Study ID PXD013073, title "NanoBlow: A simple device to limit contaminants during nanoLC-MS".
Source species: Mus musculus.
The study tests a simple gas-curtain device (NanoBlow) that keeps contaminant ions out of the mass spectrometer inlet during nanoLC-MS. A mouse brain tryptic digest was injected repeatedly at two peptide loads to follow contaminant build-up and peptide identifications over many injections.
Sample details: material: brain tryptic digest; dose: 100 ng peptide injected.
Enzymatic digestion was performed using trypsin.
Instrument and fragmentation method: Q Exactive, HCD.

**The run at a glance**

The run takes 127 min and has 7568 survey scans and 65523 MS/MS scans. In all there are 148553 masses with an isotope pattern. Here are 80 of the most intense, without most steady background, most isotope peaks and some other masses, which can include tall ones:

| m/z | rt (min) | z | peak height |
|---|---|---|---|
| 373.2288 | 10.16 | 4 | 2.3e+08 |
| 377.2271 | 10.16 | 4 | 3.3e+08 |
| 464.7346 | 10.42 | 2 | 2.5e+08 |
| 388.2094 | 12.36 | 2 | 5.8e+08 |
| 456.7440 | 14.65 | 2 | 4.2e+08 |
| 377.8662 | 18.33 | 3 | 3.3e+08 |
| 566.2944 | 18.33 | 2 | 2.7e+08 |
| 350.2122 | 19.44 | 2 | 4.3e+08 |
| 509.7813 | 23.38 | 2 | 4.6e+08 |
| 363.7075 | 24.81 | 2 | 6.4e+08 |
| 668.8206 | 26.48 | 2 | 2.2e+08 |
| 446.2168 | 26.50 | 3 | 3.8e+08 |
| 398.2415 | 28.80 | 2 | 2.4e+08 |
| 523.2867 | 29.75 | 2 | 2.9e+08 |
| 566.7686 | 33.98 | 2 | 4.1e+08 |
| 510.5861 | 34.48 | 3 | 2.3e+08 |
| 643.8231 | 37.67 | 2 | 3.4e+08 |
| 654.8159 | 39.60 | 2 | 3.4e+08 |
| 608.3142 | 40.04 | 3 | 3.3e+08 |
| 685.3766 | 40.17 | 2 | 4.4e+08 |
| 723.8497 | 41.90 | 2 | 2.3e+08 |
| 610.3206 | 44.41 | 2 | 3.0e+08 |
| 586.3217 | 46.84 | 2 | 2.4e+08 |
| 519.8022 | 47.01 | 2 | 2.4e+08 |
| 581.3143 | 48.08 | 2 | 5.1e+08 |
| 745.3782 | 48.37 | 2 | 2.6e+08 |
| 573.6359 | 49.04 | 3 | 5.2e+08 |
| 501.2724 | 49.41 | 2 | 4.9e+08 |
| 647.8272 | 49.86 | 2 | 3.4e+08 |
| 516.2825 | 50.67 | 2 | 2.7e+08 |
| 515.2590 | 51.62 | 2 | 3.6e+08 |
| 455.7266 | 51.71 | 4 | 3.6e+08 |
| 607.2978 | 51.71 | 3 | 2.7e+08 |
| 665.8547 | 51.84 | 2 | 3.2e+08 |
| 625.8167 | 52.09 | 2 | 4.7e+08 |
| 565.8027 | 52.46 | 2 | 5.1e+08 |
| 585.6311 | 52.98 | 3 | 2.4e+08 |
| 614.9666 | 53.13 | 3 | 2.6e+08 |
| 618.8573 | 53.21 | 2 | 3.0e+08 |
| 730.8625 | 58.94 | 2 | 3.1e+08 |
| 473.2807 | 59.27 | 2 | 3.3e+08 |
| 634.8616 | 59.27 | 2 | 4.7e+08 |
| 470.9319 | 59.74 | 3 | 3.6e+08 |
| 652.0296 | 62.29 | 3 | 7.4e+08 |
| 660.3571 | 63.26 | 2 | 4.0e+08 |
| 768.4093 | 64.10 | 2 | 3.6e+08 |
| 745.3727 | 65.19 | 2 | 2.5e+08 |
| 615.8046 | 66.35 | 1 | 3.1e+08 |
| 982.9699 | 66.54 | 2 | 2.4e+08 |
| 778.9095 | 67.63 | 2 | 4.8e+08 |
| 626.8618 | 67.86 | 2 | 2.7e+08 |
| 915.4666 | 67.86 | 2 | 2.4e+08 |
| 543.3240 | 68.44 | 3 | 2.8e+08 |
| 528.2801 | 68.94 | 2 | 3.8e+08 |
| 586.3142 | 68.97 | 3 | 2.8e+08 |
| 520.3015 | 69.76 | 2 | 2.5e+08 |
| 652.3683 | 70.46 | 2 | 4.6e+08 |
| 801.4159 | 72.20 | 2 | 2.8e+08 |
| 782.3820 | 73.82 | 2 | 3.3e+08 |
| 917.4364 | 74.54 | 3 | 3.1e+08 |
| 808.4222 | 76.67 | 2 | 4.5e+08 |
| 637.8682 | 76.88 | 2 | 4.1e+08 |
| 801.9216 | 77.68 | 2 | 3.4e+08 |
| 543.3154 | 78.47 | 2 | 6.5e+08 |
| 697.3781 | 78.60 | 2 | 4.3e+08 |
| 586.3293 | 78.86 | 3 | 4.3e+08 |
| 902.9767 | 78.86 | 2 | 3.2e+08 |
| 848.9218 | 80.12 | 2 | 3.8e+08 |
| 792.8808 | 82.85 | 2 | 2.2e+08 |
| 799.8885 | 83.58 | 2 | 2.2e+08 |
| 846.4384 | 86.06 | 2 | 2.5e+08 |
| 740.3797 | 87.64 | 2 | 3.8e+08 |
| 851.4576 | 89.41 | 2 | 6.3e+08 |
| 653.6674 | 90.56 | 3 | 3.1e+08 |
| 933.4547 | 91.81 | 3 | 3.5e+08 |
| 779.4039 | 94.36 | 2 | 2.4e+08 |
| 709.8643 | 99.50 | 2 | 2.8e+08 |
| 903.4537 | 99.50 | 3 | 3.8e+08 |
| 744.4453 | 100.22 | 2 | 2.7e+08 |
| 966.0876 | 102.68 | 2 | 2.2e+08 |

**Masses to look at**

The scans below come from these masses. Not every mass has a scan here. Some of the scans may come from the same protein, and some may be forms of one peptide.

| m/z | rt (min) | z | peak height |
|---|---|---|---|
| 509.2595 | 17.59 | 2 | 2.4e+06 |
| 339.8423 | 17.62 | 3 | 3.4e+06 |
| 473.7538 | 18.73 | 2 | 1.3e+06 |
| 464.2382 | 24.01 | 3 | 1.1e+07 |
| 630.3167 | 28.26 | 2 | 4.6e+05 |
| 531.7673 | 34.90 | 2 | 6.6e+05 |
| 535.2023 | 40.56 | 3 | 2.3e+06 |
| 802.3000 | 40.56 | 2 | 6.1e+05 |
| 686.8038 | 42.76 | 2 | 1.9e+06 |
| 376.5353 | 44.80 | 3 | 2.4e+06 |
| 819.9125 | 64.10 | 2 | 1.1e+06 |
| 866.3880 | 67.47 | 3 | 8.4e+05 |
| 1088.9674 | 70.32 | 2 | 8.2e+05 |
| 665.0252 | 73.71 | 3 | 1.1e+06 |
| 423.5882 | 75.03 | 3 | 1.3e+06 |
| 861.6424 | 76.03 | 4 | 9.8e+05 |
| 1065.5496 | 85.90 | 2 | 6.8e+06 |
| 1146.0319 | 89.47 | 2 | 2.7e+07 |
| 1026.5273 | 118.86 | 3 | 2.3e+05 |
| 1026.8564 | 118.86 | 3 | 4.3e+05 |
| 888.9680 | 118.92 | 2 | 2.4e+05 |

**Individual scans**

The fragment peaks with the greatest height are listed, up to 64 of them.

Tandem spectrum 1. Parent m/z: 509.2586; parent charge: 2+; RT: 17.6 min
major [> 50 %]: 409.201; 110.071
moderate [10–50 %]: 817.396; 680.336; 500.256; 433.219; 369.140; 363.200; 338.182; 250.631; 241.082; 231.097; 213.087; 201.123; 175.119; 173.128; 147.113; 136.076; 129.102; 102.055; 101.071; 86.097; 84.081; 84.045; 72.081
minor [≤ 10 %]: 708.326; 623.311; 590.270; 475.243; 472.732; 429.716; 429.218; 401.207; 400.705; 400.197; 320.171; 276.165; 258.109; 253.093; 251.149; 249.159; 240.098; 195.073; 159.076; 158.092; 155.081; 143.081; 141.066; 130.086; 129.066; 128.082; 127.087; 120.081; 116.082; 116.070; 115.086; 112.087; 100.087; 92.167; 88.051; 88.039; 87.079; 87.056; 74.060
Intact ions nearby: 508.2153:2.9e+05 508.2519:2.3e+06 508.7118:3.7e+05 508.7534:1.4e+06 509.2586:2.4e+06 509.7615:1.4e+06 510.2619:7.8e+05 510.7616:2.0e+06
Fragment matches: {"imm(V)": 72.08, "imm(E-H2O)": 84.05, "imm(L/I)": 86.10, "imm(E)": 102.06, "imm(H)": 110.07, "imm(R-NH3)": 112.09, "imm(Y)": 136.08, "y(1)-NH3": 158.09, "a(2)": 173.13, "y(1)": 175.12, "b(2)": 201.12, "LH internal": 251.15, "b(3)-H2O": 320.17, "b(3)": 338.18, "y(7)-H2O²⁺": 400.20, "y(7)²⁺": 409.20, "p-H2O²⁺": 500.26, "y(5)": 623.31, "y(6)": 680.34, "y(7)": 817.40}
Peptide: SLHGEYVGR
Probability: 99%
Competing matches: none in contention
From: Sodium-driven chloride bicarbonate exchanger (Slc4a10, Q5DTL9)

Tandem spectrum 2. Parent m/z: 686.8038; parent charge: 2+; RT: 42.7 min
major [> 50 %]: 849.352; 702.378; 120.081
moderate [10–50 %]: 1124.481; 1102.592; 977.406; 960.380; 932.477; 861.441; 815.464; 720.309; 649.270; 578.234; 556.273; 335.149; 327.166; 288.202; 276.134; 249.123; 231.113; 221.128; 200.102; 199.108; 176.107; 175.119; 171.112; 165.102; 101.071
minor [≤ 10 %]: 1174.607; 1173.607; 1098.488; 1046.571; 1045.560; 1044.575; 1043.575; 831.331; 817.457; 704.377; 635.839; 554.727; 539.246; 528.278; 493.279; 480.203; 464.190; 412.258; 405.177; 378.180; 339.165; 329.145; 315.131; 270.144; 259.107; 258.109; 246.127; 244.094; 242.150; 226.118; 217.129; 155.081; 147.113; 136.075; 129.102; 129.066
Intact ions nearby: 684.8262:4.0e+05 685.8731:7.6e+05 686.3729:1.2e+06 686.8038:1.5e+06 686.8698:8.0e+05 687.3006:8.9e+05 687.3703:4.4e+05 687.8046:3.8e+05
Fragment matches: {"imm(Q)": 101.07, "imm(F)": 120.08, "y(1)": 175.12, "a(2)": 221.13, "b(2)-H2O": 231.11, "NE internal": 244.09, "b(2)": 249.12, "QE internal": 258.11, "FQ internal": 276.13, "ANE internal": 315.13, "QEA internal": 329.15, "y(2)": 335.15, "b(3)-H2O": 378.18, "FQE internal": 405.18, "y(3)": 464.19, "y(8)-H2O²⁺": 480.20, "y(4)": 578.23, "y(5)": 649.27, "y(6)": 720.31, "y(7)": 849.35, "y(8)-NH3": 960.38, "y(8)": 977.41, "y(9)": 1124.48}
Peptide: FTFQEAANEC[Carbamidomethyl]R
Probability: 99%
Competing matches: none in contention
From: Aggrecan core protein (Acan, Q61282)

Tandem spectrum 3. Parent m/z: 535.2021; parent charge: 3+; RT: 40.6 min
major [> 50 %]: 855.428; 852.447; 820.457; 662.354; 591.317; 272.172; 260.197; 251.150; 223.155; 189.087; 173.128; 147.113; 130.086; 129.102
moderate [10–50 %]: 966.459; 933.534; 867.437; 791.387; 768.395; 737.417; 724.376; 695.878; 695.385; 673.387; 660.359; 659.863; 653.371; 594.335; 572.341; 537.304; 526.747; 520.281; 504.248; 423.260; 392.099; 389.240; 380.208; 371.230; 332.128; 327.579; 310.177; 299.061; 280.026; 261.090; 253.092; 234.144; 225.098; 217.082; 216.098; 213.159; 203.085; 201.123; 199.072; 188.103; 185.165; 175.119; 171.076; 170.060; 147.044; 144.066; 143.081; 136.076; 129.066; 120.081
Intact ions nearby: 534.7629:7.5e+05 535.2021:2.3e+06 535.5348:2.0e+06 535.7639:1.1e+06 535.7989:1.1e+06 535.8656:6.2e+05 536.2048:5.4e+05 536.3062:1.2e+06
Fragment matches: {"y(1)-H2O": 129.10, "y(1)-NH3": 130.09, "imm(Y)": 136.08, "y(1)": 147.11, "y(2)": 260.20, "AME internal": 332.13, "y(3)-H2O": 371.23, "y(3)": 389.24, "y(4)": 520.28, "y(5)": 591.32, "y(6)": 662.35}
Peptide: DHSYQEEAAMELK + an iron(III) ion in place of three protons (+52.911 Da) (site open)
Probability: 90%
Competing matches: none in contention
From: Myelin-oligodendrocyte glycoprotein (Mog, Q61885)

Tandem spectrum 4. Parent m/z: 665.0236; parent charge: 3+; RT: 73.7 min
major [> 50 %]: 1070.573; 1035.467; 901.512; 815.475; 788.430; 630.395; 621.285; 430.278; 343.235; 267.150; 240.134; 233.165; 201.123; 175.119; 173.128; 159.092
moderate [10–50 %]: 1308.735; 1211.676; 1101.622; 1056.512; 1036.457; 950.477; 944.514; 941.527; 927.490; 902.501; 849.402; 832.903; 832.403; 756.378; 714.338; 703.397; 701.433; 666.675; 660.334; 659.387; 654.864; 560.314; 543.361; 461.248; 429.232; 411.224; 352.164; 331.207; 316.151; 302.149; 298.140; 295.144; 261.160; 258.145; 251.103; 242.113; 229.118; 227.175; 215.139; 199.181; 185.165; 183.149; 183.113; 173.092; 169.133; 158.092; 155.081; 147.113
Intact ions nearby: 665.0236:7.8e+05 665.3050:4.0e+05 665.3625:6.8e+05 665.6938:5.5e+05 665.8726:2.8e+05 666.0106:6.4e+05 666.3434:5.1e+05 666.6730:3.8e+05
Fragment matches: {"y(1)-NH3": 158.09, "y(1)": 175.12, "b(3)-H2O": 240.13, "b(3)": 258.15, "y(3)": 331.21, "y(4)": 430.28, "y(5)": 543.36, "y(6)": 630.40, "y(13)²⁺": 654.86, "y(7)": 701.43, "y(14)²⁺": 703.40, "y(8)": 815.48, "y(9)-NH3": 927.49, "y(9)": 944.51, "b(10)": 950.48, "y(12)": 1211.68, "y(13)": 1308.74}
Peptide: GTVLC[Carbamidomethyl]GPPPAVENASLVGVR
Probability: 99%
Competing matches: none in contention
From: Neurocan core protein (Ncan, P55066)
Probable second peptide in the scan: IDSILEVVQTGR (2+, m/z 665.37): b(2) 229.12, b(3) 316.15, b(4) 429.23, y(4) 461.25, y(5) 560.31, y(6) 659.39, y(7) 788.43, y(8) 901.51, y(10) 1101.62

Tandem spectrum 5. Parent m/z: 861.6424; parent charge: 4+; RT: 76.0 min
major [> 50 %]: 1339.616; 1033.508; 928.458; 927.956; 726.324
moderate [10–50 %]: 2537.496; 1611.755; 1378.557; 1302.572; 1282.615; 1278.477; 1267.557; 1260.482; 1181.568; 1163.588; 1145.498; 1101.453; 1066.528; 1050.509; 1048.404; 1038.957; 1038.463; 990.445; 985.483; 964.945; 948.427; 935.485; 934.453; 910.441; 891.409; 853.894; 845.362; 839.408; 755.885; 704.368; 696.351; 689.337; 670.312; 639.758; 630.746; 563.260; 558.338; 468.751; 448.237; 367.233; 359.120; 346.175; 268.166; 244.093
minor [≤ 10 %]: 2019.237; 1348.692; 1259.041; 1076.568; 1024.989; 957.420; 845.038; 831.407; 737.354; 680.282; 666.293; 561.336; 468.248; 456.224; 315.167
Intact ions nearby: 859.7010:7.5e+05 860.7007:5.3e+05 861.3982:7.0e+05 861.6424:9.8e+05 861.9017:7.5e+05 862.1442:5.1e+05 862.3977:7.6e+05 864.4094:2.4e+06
Fragment matches: {"b(3)": 244.09, "b(4)": 359.12, "PNPF internal": 456.22, "b(12)-H2O²⁺": 630.75, "b(12)²⁺": 639.76, "b(13)-H2O²⁺": 680.28, "y(17)³⁺": 689.34, "y(5)": 696.35, "y(15)²⁺": 927.96, "y(15)²⁺ iso1": 928.46, "y(17)-NH3²⁺": 1024.99, "y(17)²⁺": 1033.51, "b(10)": 1048.40, "y(8)": 1066.53, "y(9)": 1181.57, "b(12)-H2O": 1260.48, "b(12)": 1278.48, "y(10)": 1282.62}
Peptide: GDADTKDESEETVPNPFSQLTDQELEEYKK selected as M+1
Probability: 80%
Competing matches: other, 20%
From: Beta-adducin (Add2, Q9QYB8), if the peptide is right

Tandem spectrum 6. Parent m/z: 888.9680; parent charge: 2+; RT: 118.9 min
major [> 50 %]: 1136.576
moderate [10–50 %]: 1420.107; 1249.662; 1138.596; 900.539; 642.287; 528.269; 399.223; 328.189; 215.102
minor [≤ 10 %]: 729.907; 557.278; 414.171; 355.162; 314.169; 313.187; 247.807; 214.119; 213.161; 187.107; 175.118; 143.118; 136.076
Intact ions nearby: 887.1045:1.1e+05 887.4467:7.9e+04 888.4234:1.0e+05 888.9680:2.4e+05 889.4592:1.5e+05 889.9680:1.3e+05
Fragment matches: {"imm(Y)": 136.08, "y(1)": 175.12, "a(2)": 187.11, "VL internal": 213.16, "b(2)": 215.10, "LAE internal": 314.17, "b(3)": 328.19, "PEQ internal": 355.16, "b(4)": 399.22, "b(5)": 528.27, "y(9)": 1136.58, "y(10)": 1249.66}
Peptide: DVLAEIPEQLLSYMR
Probability: 90%
Competing matches: none in contention
From: Copine-9 (Cpne9, Q1RLL3)

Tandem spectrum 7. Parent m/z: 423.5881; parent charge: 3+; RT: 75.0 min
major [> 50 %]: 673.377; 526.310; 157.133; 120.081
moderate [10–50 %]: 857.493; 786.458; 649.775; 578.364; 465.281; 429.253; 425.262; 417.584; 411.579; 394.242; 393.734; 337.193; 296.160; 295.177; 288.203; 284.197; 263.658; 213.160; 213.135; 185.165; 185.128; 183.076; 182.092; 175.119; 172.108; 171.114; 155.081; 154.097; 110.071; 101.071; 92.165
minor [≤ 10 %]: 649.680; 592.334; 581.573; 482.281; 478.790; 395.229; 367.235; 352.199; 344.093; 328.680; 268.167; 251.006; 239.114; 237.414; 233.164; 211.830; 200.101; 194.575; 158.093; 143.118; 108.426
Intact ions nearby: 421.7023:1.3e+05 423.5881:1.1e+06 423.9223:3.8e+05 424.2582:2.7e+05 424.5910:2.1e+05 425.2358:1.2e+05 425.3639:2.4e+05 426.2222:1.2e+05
Fragment matches: {"a(1)": 101.07, "imm(H)": 110.07, "imm(F)": 120.08, "VA-CO internal": 143.12, "AL-CO internal": 157.13, "y(1)-NH3": 158.09, "VA internal": 171.11, "a(2)": 172.11, "y(1)": 175.12, "b(2)-H2O": 182.09, "b(2)-NH3": 183.08, "AL internal": 185.13, "LV-CO internal": 185.17, "b(2)": 200.10, "y(3)²⁺": 213.14, "LV internal": 213.16, "TH internal": 239.11, "y(4)²⁺": 263.66, "ALV internal": 284.20, "y(2)": 288.20, "b(3)-H2O": 295.18, "b(3)-NH3": 296.16, "y(5)-NH3²⁺": 328.68, "y(5)²⁺": 337.19, "THL internal": 352.20, "y(6)²⁺": 393.73, "b(4)-H2O": 394.24, "b(4)-NH3": 395.23, "p-H2O³⁺": 417.58, "y(3)": 425.26, "y(7)²⁺": 429.25, "b(5)-H2O": 465.28, "y(8)²⁺": 478.79, "y(4)": 526.31, "b(6)-H2O": 578.36, "y(5)": 673.38, "y(6)": 786.46, "y(7)": 857.49}
Peptide: QALVAIFTHLR
Probability: 99%
Competing matches: none in contention
From: Cytoplasmic dynein 1 heavy chain 1 (Dync1h1, Q9JHU4)

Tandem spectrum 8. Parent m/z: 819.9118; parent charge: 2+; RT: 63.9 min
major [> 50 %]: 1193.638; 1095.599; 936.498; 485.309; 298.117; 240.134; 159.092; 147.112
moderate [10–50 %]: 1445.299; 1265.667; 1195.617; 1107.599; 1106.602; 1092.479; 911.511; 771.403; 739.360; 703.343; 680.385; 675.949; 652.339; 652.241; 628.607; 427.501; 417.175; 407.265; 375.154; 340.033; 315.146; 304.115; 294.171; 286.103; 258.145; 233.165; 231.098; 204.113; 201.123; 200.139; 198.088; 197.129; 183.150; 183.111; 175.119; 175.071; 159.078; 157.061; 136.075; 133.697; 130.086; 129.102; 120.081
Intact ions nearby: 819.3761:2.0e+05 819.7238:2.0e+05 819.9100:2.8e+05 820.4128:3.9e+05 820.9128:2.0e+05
Fragment matches: {"imm(F)": 120.08, "y(1)-H2O": 129.10, "y(1)-NH3": 130.09, "y(1)": 147.11, "b(2)-H2O": 157.06, "b(2)": 175.07, "SGI-H2O internal": 240.13, "SGI internal": 258.15, "b(3)-H2O": 286.10, "b(3)": 304.12, "b(4)": 375.15, "y(3)": 407.27, "y(5)": 680.39, "y(7)": 936.50, "y(9)": 1106.60, "y(9) iso1": 1107.60, "y(10)": 1193.64}
Peptide: SSEAASGIQQC[Carbamidomethyl]LFLK
Probability: 99%
Competing matches: none in contention
From: E3 ubiquitin-protein ligase TRIM32 (Trim32, Q8CH72)

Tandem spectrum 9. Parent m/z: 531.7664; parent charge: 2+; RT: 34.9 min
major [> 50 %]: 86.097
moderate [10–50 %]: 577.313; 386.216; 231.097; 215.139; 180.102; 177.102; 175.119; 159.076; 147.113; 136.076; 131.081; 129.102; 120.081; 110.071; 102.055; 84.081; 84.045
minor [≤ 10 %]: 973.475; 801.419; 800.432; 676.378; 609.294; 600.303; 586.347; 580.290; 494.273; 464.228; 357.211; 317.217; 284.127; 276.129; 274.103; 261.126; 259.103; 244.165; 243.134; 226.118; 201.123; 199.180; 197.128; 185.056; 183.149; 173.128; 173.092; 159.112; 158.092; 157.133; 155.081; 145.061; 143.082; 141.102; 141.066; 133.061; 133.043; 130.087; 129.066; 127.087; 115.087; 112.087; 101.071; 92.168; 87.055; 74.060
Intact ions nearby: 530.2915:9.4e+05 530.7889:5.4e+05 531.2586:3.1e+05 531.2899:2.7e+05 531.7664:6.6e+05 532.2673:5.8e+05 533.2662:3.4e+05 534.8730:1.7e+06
Fragment matches: {"imm(Q-NH3)": 84.05, "imm(L/I)": 86.10, "imm(N)": 87.06, "imm(Q)": 101.07, "imm(R-NH3)": 112.09, "b(2)": 145.06, "y(1)-NH3": 158.09, "y(1)": 175.12, "b(3)": 259.10, "y(4)": 464.23, "y(5)": 577.31, "y(6)": 676.38}
Peptide: SGNQVLSMAR
Probability: 90%
Competing matches: none in contention
From: Copine-9 (Cpne9, Q1RLL3)

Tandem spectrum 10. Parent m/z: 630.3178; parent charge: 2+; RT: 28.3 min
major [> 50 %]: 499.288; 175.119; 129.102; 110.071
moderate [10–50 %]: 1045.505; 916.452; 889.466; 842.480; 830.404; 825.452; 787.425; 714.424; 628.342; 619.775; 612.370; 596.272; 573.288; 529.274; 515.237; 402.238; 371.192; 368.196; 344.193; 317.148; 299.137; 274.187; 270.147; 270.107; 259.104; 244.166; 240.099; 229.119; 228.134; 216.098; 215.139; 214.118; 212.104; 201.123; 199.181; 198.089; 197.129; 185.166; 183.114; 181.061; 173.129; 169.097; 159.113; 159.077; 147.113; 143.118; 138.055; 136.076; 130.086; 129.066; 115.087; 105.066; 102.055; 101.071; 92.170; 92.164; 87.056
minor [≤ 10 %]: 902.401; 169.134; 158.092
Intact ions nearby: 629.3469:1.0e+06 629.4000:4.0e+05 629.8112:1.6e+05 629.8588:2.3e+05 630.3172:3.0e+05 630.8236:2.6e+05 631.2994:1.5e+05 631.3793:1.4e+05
Fragment matches: {"imm(Q)": 101.07, "imm(E)": 102.06, "y(1)-NH3": 158.09, "b(2)": 159.08, "y(1)": 175.12, "b(3)-H2O": 198.09, "b(3)": 216.10, "b(4)-H2O": 299.14, "b(4)": 317.15, "y(5)": 628.34, "y(7)": 830.40}
Peptide: TGGTLSDPEVQR
Probability: 99%
Competing matches: none in contention
From: DENN domain-containing protein 1A (Dennd1a, Q8K382)

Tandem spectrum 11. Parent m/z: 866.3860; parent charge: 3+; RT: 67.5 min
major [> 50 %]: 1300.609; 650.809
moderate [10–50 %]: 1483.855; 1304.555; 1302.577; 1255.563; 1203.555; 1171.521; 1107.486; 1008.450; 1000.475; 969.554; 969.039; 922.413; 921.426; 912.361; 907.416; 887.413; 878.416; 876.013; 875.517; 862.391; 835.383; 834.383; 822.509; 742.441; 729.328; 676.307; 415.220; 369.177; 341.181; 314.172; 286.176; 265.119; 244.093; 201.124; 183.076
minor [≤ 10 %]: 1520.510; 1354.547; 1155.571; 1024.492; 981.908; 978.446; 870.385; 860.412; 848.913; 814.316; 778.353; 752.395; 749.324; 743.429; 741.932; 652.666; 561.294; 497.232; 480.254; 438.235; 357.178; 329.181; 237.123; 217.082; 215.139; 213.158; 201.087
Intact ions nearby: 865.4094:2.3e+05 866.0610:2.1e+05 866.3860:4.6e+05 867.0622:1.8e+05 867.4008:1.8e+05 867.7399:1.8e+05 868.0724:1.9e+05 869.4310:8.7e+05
Fragment matches: {"b(2)-H2O": 183.08, "b(2)": 201.09, "y(3)-NH3": 314.17, "y(6)": 676.31, "y(7)-H2O": 729.33, "y(8)": 834.38, "y(8) iso1": 835.38, "b(8)": 887.41, "y(9)": 921.43, "b(9)": 1000.48, "y(11)": 1107.49, "y(13)": 1354.55}
Peptide: EAELDSELIIESC[Carbamidomethyl]DASSASEESPK selected as M+1
Probability: 90%
Competing matches: none in contention
From: Reticulon-1 (Rtn1, Q8K0T0)

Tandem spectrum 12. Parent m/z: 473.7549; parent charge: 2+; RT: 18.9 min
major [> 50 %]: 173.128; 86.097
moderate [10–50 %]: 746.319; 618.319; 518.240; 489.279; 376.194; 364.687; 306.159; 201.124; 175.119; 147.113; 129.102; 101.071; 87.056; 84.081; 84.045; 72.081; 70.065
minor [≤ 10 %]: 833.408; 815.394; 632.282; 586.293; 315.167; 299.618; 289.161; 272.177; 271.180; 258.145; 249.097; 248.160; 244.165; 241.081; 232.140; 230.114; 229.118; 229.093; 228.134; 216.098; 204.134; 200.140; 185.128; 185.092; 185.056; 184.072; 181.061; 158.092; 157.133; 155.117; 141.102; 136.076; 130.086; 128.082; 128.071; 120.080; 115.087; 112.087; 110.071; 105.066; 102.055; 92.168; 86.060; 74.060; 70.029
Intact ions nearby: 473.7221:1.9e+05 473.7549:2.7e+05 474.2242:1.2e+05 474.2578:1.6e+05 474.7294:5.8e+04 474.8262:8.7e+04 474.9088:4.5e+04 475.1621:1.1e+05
Fragment matches: {"imm(E-H2O)": 84.05, "imm(L/I)": 86.10, "imm(Q)": 101.07, "imm(E)": 102.06, "imm(R-NH3)": 112.09, "y(1)-NH3": 158.09, "a(2)": 173.13, "y(1)": 175.12, "b(2)": 201.12, "SQ internal": 216.10, "y(2)": 232.14, "LSG internal": 258.15, "y(3)": 289.16, "y(7)-H2O²⁺": 364.69, "y(4)": 376.19, "y(5)": 489.28, "y(6)": 618.32, "y(8)-H2O": 815.39, "y(8)": 833.41}
Peptide: LSQELSGGR
Probability: 99%
Competing matches: none in contention
From: Actin-related protein 3B (Actr3b, Q641P0)
Probable second peptide in the scan: SINNPDMR (2+, m/z 473.72): y(2) 306.16, b(3) 315.17, y(4) 518.24, y(5) 632.28, y(6) 746.32

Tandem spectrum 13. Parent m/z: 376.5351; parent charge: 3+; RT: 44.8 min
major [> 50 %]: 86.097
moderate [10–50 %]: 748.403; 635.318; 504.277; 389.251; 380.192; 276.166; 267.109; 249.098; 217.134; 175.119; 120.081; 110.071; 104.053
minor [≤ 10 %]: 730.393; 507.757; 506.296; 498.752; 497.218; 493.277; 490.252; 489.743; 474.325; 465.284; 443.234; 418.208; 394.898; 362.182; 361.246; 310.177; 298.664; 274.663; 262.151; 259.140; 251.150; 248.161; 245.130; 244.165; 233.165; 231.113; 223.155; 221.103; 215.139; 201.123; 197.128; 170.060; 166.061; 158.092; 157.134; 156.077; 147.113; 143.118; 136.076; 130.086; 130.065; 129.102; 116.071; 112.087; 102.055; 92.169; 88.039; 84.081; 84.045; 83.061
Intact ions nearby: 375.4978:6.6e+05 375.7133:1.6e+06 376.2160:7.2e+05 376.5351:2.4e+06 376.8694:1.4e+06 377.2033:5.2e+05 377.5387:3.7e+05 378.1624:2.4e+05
Fragment matches: {"imm(E-H2O)": 84.05, "imm(L/I)": 86.10, "imm(D)": 88.04, "imm(E)": 102.06, "imm(M)": 104.05, "imm(H)": 110.07, "imm(R-NH3)": 112.09, "y(1)-NH3": 158.09, "y(1)": 175.12, "a(2)": 215.14, "HI-CO internal": 223.16, "IM internal": 245.13, "EH-H2O internal": 249.10, "HI internal": 251.15, "y(2)-NH3": 259.14, "EH internal": 267.11, "y(2)": 276.17, "b(3)-H2O": 362.18, "b(3)": 380.19, "y(3)": 389.25, "y(7)²⁺": 443.23, "a(4)": 465.28, "b(4)": 493.28, "HIMD internal": 497.22, "y(8)-H2O²⁺": 498.75, "y(4)": 504.28, "y(8)²⁺": 507.76, "y(5)": 635.32, "y(6)-H2O": 730.39, "y(6)": 748.40}
Peptide: LEHIMDLTR
Probability: 99%
Competing matches: none in contention
From: Cytoplasmic dynein 1 heavy chain 1 (Dync1h1, Q9JHU4)

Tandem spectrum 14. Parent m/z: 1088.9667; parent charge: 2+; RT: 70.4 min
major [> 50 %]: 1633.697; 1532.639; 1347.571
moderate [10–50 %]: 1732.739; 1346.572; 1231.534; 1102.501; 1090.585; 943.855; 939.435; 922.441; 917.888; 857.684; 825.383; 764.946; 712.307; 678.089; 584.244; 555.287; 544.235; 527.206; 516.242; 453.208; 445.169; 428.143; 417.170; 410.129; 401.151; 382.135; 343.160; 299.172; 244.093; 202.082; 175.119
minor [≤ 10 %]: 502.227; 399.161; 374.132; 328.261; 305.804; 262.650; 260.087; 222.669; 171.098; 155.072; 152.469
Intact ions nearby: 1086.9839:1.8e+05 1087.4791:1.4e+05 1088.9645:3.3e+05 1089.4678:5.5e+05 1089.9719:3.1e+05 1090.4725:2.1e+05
Fragment matches: {"y(1)": 175.12, "b(2)": 202.08, "DGA internal": 244.09, "SDG internal": 260.09, "DGAV internal": 343.16, "b(4)": 374.13, "a(5)": 417.17, "b(5)-NH3": 428.14, "b(5)": 445.17, "y(3)": 453.21, "VTWD internal": 502.23, "a(6)": 516.24, "b(6)-NH3": 527.21, "b(6)": 544.24, "y(4)": 584.24, "y(5)": 712.31, "y(6)": 825.38, "y(7)": 939.44, "y(8)": 1102.50, "y(9)": 1231.53, "y(10)": 1346.57, "y(10) iso1": 1347.57, "y(11)": 1532.64, "y(12)": 1633.70, "y(13)": 1732.74}
Peptide: NSDGAVTWDEYNIQMYDR
Probability: 99%
Competing matches: none in contention
From: Reticulocalbin-2 (Rcn2, Q8BP92)

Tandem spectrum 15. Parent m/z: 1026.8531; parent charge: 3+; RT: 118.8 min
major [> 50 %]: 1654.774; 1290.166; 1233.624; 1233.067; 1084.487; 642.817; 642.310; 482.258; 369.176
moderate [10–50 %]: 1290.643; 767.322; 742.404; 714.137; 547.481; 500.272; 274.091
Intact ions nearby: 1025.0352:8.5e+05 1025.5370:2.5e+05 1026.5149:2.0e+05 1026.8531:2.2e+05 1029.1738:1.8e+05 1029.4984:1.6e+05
Fragment matches: {"b(4)-H2O": 369.18, "b(5)-H2O": 482.26, "b(5)": 500.27, "y(5)": 642.31, "b(7)": 742.40, "y(11)": 1084.49, "y(25)²⁺": 1233.62, "y(26)²⁺": 1290.17, "y(17)": 1654.77}
Peptide: GDITLLEVDAIVNAAN[Deamidated]ASLLGGGGVDGC[Carbamidomethyl]IHR
Probability: 35%
Competing matches: GDITLLEVDAIVN[Deamidated]AANASLLGGGGVDGC[Carbamidomethyl]IHR, 20%; other, 45%
From: ADP-ribose glycohydrolase MACROD2 (Macrod2, Q3UYG8), if the peptide is right

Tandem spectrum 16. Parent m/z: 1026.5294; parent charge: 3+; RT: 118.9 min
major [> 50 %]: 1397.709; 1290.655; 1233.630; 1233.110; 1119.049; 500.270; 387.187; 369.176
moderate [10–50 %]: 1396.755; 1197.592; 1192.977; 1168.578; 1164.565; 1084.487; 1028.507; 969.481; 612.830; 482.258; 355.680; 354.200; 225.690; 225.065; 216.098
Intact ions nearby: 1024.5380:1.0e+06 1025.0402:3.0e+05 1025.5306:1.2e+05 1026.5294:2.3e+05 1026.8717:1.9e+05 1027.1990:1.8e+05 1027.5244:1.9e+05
Fragment matches: {"b(4)-H2O": 369.18, "b(4)": 387.19, "b(5)-H2O": 482.26, "b(5)": 500.27, "y(20)²⁺": 969.48, "y(11)": 1084.49, "y(23)²⁺": 1119.05, "y(24)²⁺": 1168.58, "y(12)": 1197.59, "y(25)²⁺": 1233.11, "y(14)": 1397.71}
Peptide: GDITLLEVDAIVNAANASLLGGGGVDGC[Carbamidomethyl]IHR
Probability: 90%
Competing matches: none in contention
From: ADP-ribose glycohydrolase MACROD2 (Macrod2, Q3UYG8)

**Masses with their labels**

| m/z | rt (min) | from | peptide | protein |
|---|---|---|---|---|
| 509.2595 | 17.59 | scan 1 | SLHGEYVGR | Slc4a10 |
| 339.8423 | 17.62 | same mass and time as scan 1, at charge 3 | SLHGEYVGR | Slc4a10 |
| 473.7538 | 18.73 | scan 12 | LSQELSGGR | Actr3b |
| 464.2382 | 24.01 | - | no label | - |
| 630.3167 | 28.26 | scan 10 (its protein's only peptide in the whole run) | TGGTLSDPEVQR | Dennd1a (rests on one peptide) |
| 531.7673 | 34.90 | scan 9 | SGNQVLSMAR | Cpne9 |
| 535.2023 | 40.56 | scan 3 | DHSYQEEAAMELK plus an iron(III) ion in place of three protons (+52.911 Da), site not determined | Mog |
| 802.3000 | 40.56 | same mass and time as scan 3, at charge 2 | DHSYQEEAAMELK + an iron(III) ion in place of three protons (+52.911 Da) (site open) | Mog |
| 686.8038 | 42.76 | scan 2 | FTFQEAANEC[Carbamidomethyl]R | Acan |
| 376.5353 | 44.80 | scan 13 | LEHIMDLTR | Dync1h1 |
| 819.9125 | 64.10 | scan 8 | SSEAASGIQQC[Carbamidomethyl]LFLK | Trim32 |
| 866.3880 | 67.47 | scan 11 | EAELDSELIIESC[Carbamidomethyl]DASSASEESPK selected as M+1 | Rtn1 |
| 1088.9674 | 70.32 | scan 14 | NSDGAVTWDEYNIQMYDR | Rcn2 |
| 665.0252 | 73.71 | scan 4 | GTVLC[Carbamidomethyl]GPPPAVENASLVGVR | Ncan |
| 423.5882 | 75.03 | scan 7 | QALVAIFTHLR | Dync1h1 |
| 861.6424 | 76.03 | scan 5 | GDADTKDESEETVPNPFSQLTDQELEEYKK selected as M+1 (uncertain) | Add2, if the peptide is right |
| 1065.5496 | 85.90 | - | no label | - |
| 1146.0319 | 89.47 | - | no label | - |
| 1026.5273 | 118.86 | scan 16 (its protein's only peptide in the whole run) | GDITLLEVDAIVNAANASLLGGGGVDGC[Carbamidomethyl]IHR | Macrod2 (rests on one peptide) |
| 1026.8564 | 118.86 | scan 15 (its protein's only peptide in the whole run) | GDITLLEVDAIVNAAN[Deamidated]ASLLGGGGVDGC[Carbamidomethyl]IHR (only a guess) | Macrod2, if the peptide is right (rests on one peptide) |
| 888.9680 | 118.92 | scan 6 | DVLAEIPEQLLSYMR | Cpne9 |

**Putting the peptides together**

- Scans 6 and 9: 2 peptides of Copine-9 (Cpne9, Q1RLL3). These scans cover residues 503-512 and 516-530 of its 553 residues.
- Scans 7 and 13: 2 peptides of Cytoplasmic dynein 1 heavy chain 1 (Dync1h1, Q9JHU4). These scans cover residues 353-363 and 2441-2449 of its 4644 residues.